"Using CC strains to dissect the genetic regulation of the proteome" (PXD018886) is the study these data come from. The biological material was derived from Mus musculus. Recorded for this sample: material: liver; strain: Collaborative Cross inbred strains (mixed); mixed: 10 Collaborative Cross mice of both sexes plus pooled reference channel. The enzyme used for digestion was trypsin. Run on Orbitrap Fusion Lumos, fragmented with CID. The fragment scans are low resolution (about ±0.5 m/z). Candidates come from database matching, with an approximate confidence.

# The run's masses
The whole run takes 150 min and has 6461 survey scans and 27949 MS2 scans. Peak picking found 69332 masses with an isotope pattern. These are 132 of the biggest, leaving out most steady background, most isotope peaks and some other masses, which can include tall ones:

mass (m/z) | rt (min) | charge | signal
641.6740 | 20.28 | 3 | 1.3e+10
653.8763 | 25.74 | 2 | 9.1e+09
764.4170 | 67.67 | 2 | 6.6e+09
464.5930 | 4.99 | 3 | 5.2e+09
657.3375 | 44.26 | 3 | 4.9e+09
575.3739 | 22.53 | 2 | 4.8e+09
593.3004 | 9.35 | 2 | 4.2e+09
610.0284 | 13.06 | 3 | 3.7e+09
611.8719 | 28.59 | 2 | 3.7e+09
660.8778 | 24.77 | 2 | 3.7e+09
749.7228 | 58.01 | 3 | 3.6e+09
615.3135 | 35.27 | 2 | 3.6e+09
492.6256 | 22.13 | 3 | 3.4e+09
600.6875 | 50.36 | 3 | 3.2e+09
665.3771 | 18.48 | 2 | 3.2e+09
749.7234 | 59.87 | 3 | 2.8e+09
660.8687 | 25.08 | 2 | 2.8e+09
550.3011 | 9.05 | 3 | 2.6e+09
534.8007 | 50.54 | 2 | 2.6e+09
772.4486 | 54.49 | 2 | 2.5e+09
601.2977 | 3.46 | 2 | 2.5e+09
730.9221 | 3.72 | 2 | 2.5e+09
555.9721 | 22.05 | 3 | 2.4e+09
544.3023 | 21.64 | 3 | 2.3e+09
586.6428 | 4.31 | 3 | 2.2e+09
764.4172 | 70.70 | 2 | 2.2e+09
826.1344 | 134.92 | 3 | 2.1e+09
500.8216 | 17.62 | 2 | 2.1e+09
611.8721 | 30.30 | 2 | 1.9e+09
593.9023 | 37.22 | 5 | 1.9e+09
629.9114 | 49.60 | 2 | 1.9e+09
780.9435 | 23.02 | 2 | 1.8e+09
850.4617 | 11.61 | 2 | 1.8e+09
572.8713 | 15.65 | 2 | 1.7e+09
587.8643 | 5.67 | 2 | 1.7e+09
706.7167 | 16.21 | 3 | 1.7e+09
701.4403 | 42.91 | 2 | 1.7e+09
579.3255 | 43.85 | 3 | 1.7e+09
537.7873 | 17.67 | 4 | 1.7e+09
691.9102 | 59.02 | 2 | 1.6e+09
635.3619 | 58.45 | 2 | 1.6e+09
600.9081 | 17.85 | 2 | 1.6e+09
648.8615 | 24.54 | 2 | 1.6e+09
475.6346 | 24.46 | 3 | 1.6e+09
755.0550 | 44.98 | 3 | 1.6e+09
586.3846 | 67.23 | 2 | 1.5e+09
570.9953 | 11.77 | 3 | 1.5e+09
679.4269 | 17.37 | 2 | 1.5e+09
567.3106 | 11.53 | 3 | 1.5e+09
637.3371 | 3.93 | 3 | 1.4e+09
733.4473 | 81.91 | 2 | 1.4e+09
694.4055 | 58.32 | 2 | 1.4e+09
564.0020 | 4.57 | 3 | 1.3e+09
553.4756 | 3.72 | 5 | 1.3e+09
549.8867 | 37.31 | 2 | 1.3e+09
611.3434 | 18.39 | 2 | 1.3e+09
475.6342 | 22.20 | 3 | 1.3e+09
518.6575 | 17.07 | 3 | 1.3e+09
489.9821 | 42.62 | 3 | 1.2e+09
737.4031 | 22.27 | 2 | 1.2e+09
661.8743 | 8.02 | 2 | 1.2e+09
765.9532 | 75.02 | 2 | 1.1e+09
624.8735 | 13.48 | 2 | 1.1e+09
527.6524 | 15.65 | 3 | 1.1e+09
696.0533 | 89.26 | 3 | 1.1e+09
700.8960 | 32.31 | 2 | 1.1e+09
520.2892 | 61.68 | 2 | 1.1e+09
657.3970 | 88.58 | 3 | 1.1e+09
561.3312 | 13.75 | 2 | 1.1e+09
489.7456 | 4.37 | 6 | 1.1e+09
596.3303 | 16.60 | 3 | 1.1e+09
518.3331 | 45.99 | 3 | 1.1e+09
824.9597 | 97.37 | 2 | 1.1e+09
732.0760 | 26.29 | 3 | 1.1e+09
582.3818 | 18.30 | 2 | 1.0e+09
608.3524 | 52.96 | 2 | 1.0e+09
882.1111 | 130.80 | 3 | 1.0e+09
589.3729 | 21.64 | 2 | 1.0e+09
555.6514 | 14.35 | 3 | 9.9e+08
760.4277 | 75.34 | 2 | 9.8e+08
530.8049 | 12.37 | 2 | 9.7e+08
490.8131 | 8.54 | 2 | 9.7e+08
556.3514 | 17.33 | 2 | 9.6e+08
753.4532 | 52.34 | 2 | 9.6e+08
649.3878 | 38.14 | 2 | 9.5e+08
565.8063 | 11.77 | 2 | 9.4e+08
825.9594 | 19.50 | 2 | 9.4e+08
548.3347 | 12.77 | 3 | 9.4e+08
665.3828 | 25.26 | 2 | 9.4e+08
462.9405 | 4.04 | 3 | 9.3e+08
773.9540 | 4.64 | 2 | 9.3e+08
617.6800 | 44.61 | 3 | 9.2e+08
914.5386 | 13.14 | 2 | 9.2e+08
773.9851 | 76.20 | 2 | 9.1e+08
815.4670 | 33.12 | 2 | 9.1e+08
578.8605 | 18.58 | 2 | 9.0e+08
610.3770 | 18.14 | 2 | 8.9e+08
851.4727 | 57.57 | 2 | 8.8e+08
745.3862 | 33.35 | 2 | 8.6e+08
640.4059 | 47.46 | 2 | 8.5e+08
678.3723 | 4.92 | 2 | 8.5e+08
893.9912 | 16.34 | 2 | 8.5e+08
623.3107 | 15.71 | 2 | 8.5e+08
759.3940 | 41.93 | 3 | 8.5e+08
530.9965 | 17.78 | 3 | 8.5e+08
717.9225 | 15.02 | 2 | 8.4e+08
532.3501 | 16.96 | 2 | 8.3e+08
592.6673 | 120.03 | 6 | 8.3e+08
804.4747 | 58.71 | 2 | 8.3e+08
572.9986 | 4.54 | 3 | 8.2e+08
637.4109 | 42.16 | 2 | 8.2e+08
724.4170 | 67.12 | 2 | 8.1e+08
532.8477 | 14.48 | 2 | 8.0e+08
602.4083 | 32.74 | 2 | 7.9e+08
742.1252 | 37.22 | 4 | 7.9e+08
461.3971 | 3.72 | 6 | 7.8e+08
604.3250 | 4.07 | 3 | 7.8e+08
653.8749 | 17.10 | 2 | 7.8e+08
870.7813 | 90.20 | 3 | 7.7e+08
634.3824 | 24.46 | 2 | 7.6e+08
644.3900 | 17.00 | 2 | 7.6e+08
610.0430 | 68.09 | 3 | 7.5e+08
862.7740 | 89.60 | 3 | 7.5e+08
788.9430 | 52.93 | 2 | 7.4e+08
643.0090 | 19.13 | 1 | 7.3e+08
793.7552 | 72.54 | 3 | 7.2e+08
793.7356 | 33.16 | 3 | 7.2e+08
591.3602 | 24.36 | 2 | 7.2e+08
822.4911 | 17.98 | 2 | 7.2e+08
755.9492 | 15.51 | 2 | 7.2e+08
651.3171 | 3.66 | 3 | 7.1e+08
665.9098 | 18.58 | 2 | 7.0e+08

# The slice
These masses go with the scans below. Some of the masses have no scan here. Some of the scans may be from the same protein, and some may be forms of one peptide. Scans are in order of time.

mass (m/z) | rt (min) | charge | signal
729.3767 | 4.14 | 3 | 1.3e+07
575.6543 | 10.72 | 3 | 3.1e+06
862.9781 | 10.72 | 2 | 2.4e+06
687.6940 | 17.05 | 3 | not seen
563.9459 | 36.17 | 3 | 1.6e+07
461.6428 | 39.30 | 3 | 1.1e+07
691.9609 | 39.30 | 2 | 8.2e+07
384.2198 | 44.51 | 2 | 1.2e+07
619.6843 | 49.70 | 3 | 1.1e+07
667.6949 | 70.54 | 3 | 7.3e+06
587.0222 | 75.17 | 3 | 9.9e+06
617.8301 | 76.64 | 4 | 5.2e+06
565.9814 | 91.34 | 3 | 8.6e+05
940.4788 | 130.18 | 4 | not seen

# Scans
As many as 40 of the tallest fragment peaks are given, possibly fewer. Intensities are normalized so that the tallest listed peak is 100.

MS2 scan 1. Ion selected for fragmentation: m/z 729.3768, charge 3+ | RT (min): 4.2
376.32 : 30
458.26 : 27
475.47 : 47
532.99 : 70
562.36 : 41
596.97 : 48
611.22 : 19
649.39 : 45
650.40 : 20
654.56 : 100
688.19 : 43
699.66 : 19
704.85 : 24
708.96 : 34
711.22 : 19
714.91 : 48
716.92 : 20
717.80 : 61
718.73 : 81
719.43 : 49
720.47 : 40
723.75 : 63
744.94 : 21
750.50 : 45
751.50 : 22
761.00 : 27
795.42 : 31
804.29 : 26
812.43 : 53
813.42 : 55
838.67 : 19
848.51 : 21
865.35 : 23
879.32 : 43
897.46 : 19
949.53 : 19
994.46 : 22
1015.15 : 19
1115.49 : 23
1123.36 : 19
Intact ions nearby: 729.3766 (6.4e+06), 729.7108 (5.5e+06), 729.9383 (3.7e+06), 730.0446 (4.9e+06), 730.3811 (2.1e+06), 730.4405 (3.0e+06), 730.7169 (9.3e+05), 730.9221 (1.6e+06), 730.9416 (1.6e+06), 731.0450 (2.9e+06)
Explained peaks:
| m/z | ion |
|---|---|
| 376.32 | y1 |
| 562.36 | y3 |
| 649.39 | y4 |
| 750.50 | y5 |
| 994.46 | y7 |
| 688.19 | y10(2+) |
| 865.35 | y13(2+) |
| 458.26 | b2 |
| 812.43 | b5 |
| 949.53 | b6 |
| 532.99 | b7(2+) |
| 596.97 | b8(2+) |
| 654.56 | b9(2+) |
| 718.73 | b10(2+) |
| 475.47 | y2 or b6(2+) |
| 723.75 | parent-H2O(3+) |
| 650.40 | y4 M+1 |
| 751.50 | y5 M+1 |
Top candidate: (tmt)-VEPAWHDQDETSSVK(tmt)
Estimated probability: 99%
Other contenders: nothing close
Protein: La-related protein 1 (Larp1, Q6ZQ58)

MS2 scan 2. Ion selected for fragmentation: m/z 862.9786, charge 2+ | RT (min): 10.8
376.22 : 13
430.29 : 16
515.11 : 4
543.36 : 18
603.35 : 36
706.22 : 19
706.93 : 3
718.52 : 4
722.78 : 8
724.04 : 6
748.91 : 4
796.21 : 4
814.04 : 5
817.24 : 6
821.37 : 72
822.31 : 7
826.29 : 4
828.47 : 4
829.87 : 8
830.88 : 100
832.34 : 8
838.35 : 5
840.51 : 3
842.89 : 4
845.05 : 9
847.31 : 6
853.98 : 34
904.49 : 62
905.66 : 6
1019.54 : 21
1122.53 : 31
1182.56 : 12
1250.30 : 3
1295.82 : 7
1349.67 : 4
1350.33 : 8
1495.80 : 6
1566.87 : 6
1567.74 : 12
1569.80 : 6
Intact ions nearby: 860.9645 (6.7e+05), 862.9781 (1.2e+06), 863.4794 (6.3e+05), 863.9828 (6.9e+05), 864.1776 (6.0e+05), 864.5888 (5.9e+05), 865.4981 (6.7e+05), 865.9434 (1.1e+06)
Explained peaks:
| m/z | ion |
|---|---|
| 376.22 | y1 |
| 603.35 | y3 |
| 718.52 | y4 |
| 904.49 | y6 |
| 1019.54 | y7 |
| 1182.56 | y8 |
| 430.29 | b2 |
| 543.36 | b3 |
| 706.22 | b4 |
| 821.37 | b5 |
| 1122.53 | b8 |
| 1349.67 | b10 |
| 853.98 | parent-H2O(2+) |
| 822.31 | b5 M+1 |
| 905.66 | y6 M+1 |
Top candidate: (tmt)-AEIYN(deam)SVDQVK(tmt)
Estimated probability: 99%
Other contenders: nothing close
Protein: 17-beta-hydroxysteroid dehydrogenase 13 (Hsd17b13, Q8VCR2)

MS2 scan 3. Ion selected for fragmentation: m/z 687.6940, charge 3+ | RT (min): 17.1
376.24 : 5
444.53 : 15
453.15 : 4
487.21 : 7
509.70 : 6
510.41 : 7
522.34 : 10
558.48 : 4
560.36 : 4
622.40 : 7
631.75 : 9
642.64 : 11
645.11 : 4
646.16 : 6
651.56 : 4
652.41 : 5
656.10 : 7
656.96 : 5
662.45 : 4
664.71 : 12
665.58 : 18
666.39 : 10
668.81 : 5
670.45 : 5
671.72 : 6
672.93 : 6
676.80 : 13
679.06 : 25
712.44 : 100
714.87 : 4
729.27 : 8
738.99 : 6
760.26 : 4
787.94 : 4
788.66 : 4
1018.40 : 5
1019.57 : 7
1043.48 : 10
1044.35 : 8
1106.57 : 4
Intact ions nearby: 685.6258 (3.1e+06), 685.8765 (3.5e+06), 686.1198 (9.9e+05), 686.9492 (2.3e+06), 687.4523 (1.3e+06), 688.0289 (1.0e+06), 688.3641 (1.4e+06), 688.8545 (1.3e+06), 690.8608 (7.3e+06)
Explained peaks:
| m/z | ion |
|---|---|
| 560.36 | y4 |
| 760.26 | y6 |
| 1043.48 | y9 |
| 522.34 | y9(2+) |
| 1018.40 | b8 |
| 558.48 | b9(2+) |
| 651.56 | b11(2+) |
| 676.80 | y12-H2O(2+) |
| 642.64 | b11-H2O(2+) |
| 376.24 | a2 |
| 1044.35 | y9 M+1 |
Top candidate: (tmt)-SSAESTLLPSVAEQQER
Estimated probability: 90%
Other contenders: nothing close
Protein: Transcription termination factor 3, mitochondrial (Mterf3, Q8R3J4)

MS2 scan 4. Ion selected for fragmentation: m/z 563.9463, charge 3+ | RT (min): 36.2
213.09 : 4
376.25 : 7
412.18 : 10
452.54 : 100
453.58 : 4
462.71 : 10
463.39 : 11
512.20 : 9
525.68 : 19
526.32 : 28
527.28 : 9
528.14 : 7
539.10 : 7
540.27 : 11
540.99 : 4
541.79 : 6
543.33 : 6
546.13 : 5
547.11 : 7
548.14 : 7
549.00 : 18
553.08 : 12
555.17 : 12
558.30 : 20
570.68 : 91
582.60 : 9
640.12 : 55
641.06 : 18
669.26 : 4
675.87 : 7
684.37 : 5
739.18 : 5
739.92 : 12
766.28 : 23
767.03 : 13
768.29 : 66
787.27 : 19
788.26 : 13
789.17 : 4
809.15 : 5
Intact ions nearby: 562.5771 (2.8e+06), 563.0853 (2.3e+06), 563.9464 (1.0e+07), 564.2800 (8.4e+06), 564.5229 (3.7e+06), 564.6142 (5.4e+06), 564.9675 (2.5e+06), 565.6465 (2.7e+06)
Explained peaks:
| m/z | ion |
|---|---|
| 213.09 | y2 |
| 412.18 | y4 |
| 787.27 | y7 |
| 462.71 | y8(2+) |
| 540.27 | b2 |
| 766.28 | b4 |
| 452.54 | b5(2+) |
| 525.68 | b6(2+) |
| 582.60 | b7(2+) |
| 768.29 | b11(2+) |
| 512.20 | a2 |
| 640.12 | y6 or b8(2+) |
| 788.26 | y7 M+1 |
Top candidate: (tmt)-FYPEHFLDAQGH
Estimated probability: 99%
Other contenders: nothing close
Protein: Cytochrome P450 2D26 (Cyp2d26, Q8CIM7)

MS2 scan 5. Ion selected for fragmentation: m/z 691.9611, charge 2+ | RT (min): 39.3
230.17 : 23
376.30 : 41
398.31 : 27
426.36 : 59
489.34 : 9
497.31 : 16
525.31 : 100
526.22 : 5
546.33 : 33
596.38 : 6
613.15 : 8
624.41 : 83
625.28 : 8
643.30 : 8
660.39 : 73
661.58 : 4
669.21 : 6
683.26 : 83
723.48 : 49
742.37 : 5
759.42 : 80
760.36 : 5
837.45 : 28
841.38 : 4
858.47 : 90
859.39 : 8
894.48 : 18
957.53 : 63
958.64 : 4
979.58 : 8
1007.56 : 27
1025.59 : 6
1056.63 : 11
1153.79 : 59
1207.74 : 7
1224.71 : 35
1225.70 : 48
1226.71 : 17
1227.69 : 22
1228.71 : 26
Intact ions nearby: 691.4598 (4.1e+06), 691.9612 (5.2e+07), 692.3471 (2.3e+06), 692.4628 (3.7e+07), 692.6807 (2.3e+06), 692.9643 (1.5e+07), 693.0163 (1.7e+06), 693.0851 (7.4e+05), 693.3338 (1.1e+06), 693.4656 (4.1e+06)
Explained peaks:
| m/z | ion |
|---|---|
| 376.30 | y1 |
| 489.34 | y2 |
| 546.33 | y3 |
| 660.39 | y4 |
| 759.42 | y5 |
| 858.47 | y6 |
| 957.53 | y7 |
| 1056.63 | y8 |
| 426.36 | b2 |
| 525.31 | b3 |
| 624.41 | b4 |
| 723.48 | b5 |
| 837.45 | b6 |
| 894.48 | b7 |
| 1007.56 | b8 |
| 643.30 | y4-NH3 |
| 742.37 | y5-NH3 |
| 841.38 | y6-NH3 |
| 398.31 | a2 |
| 497.31 | a3 |
| 596.38 | a4 |
| 979.58 | a8 |
| 683.26 | parent-H2O(2+) |
| 526.22 | b3 M+1 |
| 625.28 | b4 M+1 |
| 661.58 | y4 M+1 |
| 760.36 | y5 M+1 |
| 859.39 | y6 M+1 |
| 958.64 | y7 M+1 |
Top candidate: (tmt)-PVVVVNGLK(tmt)
Estimated probability: 99%
Other contenders: nothing close
Protein: Cytochrome P450 2D26 (Cyp2d26, Q8CIM7)

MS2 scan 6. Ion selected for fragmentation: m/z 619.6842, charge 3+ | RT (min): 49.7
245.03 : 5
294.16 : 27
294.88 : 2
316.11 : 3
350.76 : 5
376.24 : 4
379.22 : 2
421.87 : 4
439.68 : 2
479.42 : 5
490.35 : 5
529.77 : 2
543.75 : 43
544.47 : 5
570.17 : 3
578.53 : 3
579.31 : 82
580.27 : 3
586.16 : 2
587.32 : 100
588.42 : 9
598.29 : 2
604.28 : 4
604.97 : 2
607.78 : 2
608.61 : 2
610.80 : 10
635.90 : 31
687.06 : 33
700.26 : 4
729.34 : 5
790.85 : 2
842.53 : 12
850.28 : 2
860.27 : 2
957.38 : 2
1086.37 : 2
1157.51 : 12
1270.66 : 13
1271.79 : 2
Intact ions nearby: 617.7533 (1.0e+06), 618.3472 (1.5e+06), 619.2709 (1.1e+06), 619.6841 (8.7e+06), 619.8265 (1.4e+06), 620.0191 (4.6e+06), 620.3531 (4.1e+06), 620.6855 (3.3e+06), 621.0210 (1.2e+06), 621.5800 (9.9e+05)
Explained peaks:
| m/z | ion |
|---|---|
| 376.24 | y1 |
| 490.35 | y2 |
| 587.32 | y3 |
| 294.16 | y3(2+) |
| 350.76 | y4(2+) |
| 729.34 | b4 |
| 842.53 | b5 |
| 957.38 | b6 |
| 479.42 | b6(2+) |
| 1086.37 | b7 |
| 543.75 | b7(2+) |
| 1157.51 | b8 |
| 579.31 | b8(2+) |
| 1270.66 | b9 |
| 635.90 | b9(2+) |
| 588.42 | y3 M+1 |
| 1271.79 | b9 M+1 |
Top candidate: (tmt)-LQEEIDEALPNK(tmt)
Estimated probability: 99%
Other contenders: nothing close
Protein: Cytochrome P450 3A16 (Cyp3a16, Q64481)

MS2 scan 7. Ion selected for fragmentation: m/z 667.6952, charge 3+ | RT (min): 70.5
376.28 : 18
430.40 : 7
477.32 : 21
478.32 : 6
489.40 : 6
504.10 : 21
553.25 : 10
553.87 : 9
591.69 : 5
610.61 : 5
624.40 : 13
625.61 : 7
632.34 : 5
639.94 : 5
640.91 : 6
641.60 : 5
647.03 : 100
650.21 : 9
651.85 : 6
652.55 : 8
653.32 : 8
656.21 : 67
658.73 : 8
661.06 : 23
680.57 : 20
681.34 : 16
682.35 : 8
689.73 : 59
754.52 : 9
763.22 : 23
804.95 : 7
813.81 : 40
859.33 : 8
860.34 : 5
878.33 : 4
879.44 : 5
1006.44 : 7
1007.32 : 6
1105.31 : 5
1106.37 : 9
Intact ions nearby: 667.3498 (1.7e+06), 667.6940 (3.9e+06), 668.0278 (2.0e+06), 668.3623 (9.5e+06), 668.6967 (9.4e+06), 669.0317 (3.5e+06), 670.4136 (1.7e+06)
Explained peaks:
| m/z | ion |
|---|---|
| 376.28 | y1 |
| 477.32 | y2 |
| 624.40 | y3 |
| 681.34 | y4 |
| 859.33 | b5 |
| 1006.44 | b6 |
| 504.10 | b6(2+) |
| 553.25 | b7(2+) |
| 689.73 | b10(2+) |
| 763.22 | b11(2+) |
| 813.81 | b12(2+) |
| 879.44 | y6-NH3 |
| 489.40 | y7-H2O(2+) |
| 651.85 | b9-H2O(2+) |
| 680.57 | b10-H2O(2+) |
| 661.06 | b9(2+) or y10-H2O(2+) |
| 478.32 | y2 M+1 |
| 682.35 | y4 M+1 |
| 860.34 | b5 M+1 |
Top candidate: (tmt)-C(cam)LC(cam)PVFVNTGFTK(tmt)
Estimated probability: 99%
Other contenders: nothing close
Protein: 17-beta-hydroxysteroid dehydrogenase 13 (Hsd17b13, Q8VCR2)

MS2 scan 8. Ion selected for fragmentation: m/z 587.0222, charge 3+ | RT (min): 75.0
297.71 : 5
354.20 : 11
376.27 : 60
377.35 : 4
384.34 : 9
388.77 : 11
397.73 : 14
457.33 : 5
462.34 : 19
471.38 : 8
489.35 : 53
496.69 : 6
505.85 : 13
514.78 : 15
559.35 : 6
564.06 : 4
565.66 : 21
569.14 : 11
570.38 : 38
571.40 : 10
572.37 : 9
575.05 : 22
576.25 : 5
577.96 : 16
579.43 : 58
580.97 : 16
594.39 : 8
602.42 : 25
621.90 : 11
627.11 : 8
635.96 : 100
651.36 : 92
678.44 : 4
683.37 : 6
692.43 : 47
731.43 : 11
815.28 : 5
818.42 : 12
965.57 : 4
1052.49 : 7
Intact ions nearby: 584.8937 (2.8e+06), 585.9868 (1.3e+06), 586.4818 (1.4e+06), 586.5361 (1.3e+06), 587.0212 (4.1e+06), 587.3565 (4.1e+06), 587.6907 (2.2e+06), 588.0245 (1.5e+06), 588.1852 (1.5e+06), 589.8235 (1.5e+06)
Explained peaks:
| m/z | ion |
|---|---|
| 376.27 | y1 |
| 489.35 | y2 |
| 602.42 | y3 |
| 731.43 | y4 |
| 818.42 | y5 |
| 965.57 | y6 |
| 1052.49 | y7 |
| 457.33 | b2 |
| 594.39 | b3 |
| 297.71 | b3(2+) |
| 354.20 | b4(2+) |
| 397.73 | b5(2+) |
| 514.78 | b7(2+) |
| 579.43 | b8(2+) |
| 635.96 | b9(2+) |
| 692.43 | b10(2+) |
| 388.77 | b5-H2O(2+) |
| 462.34 | b6-H2O(2+) |
| 505.85 | b7-H2O(2+) |
| 570.38 | b8-H2O(2+) |
| 683.37 | b10-H2O(2+) |
| 580.97 | parent-H2O(3+) |
| 377.35 | y1 M+1 |
Top candidate: (tmt)-LNHLSFSELLK(tmt)
Estimated probability: 99%
Other contenders: nothing close
Protein: Trafficking protein particle complex 8 (Trappc8, A0A286YCX6)

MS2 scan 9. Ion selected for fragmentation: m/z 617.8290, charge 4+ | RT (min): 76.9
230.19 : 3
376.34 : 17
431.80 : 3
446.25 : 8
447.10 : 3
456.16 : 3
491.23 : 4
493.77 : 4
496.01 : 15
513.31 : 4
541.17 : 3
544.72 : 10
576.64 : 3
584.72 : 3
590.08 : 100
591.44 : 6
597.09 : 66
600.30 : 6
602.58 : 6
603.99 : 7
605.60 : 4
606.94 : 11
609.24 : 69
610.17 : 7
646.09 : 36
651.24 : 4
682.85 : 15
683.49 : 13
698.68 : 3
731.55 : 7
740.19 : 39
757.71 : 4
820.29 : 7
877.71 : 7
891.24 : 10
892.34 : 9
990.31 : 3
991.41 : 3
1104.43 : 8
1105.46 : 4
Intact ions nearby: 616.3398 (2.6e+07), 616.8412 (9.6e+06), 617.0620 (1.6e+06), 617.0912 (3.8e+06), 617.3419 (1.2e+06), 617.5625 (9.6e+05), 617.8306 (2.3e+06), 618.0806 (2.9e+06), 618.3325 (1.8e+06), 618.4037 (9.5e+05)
Explained peaks:
| m/z | ion |
|---|---|
| 376.34 | y1 |
| 513.31 | y2 |
| 590.08 | y9(2+) |
| 682.85 | y10(2+) |
| 740.19 | y11(2+) |
| 820.29 | b6 |
| 891.24 | b7 |
| 990.31 | b8 |
| 1104.43 | b9 |
| 646.09 | b10(2+) |
| 496.01 | b8(2+) or y2-NH3 |
| 1105.46 | b9 M+1 |
Top candidate: (tmt)-VGDFGDAVNWPTPGEIAHK(tmt)
Estimated probability: 99%
Other contenders: nothing close
Protein: La-related protein 1 (Larp1, Q6ZQ58)

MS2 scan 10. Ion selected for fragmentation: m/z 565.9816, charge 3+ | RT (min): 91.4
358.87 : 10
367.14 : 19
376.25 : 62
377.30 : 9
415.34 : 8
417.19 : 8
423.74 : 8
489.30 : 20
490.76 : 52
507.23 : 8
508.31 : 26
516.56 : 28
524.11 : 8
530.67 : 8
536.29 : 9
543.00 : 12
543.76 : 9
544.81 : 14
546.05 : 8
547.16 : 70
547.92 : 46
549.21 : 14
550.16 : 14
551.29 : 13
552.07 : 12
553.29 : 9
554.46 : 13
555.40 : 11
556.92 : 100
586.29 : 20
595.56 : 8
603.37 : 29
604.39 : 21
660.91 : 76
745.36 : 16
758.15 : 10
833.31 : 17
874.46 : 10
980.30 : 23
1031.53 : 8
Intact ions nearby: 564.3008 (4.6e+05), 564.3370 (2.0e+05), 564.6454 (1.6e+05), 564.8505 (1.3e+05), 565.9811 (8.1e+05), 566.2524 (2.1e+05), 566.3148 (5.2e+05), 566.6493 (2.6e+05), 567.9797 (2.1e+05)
Explained peaks:
| m/z | ion |
|---|---|
| 376.25 | y1 |
| 489.30 | y2 |
| 603.37 | y3 |
| 358.87 | y4(2+) |
| 833.31 | b5 |
| 417.19 | b5(2+) |
| 980.30 | b6 |
| 490.76 | b6(2+) |
| 547.16 | b7(2+) |
| 660.91 | b9(2+) |
| 586.29 | y3-NH3 |
| 377.30 | y1 M+1 |
Top candidate: (tmt)-GC(cam)WEAFLNLK(tmt)
Estimated probability: 90%
Other contenders: nothing close

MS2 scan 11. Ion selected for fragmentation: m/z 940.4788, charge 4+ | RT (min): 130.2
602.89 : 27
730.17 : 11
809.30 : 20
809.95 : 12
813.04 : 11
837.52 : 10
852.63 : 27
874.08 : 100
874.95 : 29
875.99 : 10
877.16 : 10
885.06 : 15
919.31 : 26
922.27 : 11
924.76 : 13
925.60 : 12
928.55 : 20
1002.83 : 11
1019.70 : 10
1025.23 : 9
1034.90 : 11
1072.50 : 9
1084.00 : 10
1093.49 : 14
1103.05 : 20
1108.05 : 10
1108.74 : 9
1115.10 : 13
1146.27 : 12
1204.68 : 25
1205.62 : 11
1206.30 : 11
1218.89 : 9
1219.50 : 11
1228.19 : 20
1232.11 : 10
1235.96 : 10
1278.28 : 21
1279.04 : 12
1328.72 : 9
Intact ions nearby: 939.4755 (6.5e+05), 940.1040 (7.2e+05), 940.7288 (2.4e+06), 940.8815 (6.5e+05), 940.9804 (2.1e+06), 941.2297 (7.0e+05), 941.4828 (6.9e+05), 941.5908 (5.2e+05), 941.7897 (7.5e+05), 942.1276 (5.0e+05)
Explained peaks:
| m/z | ion |
|---|---|
| 1204.68 | y10 |
| 602.89 | y10(2+) |
| 1235.96 | y21(2+) |
| 874.08 | b15(2+) |
| 1002.83 | b17(2+) |
| 1103.05 | b19(2+) |
| 1146.27 | b20(2+) |
| 1278.28 | b22(2+) |
| 1205.62 | y10 M+1 |
Top candidate: (tmt)-ALGLALADVVHEAQEPC(cam)SLSYTPETFAQLDQR
Estimated probability: 90%
Other contenders: nothing close
Protein: 5-oxoprolinase (Oplah, Q8K010)

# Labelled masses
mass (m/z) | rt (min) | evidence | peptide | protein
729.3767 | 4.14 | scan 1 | (tmt)-VEPAWHDQDETSSVK(tmt) | Larp1
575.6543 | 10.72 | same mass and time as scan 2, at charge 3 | (tmt)-AEIYN(deam)SVDQVK(tmt) | Hsd17b13
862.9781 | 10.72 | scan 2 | (tmt)-AEIYN(deam)SVDQVK(tmt) | Hsd17b13
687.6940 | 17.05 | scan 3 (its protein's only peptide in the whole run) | (tmt)-SSAESTLLPSVAEQQER | Mterf3 (rests on one peptide)
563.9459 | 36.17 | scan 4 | (tmt)-FYPEHFLDAQGH | Cyp2d26
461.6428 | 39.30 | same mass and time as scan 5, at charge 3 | (tmt)-PVVVVNGLK(tmt) | Cyp2d26
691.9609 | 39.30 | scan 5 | (tmt)-PVVVVNGLK(tmt) | Cyp2d26
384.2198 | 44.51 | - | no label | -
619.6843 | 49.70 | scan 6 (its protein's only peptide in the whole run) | (tmt)-LQEEIDEALPNK(tmt) | Cyp3a16 (rests on one peptide)
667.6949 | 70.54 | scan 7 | (tmt)-C(cam)LC(cam)PVFVNTGFTK(tmt) | Hsd17b13
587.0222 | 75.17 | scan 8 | (tmt)-LNHLSFSELLK(tmt) | Trappc8
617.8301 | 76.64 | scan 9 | (tmt)-VGDFGDAVNWPTPGEIAHK(tmt) | Larp1
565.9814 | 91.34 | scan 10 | (tmt)-GC(cam)WEAFLNLK(tmt) | -
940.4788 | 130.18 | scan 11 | (tmt)-ALGLALADVVHEAQEPC(cam)SLSYTPETFAQLDQR | Oplah

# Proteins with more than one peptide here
- Scans 1 and 9: 2 peptides of La-related protein 1 (Larp1, Q6ZQ58). These scans cover residues 140-158 and 287-301 of its 1072 residues.
- Scans 2 and 7: 2 peptides of 17-beta-hydroxysteroid dehydrogenase 13 (Hsd17b13, Q8VCR2). These scans cover residues 98-108 and 215-227 of its 304 residues.
- Scans 4 and 5: 2 peptides of Cytochrome P450 2D26 (Cyp2d26, Q8CIM7). These scans cover residues 80-88 and 418-429 of its 500 residues.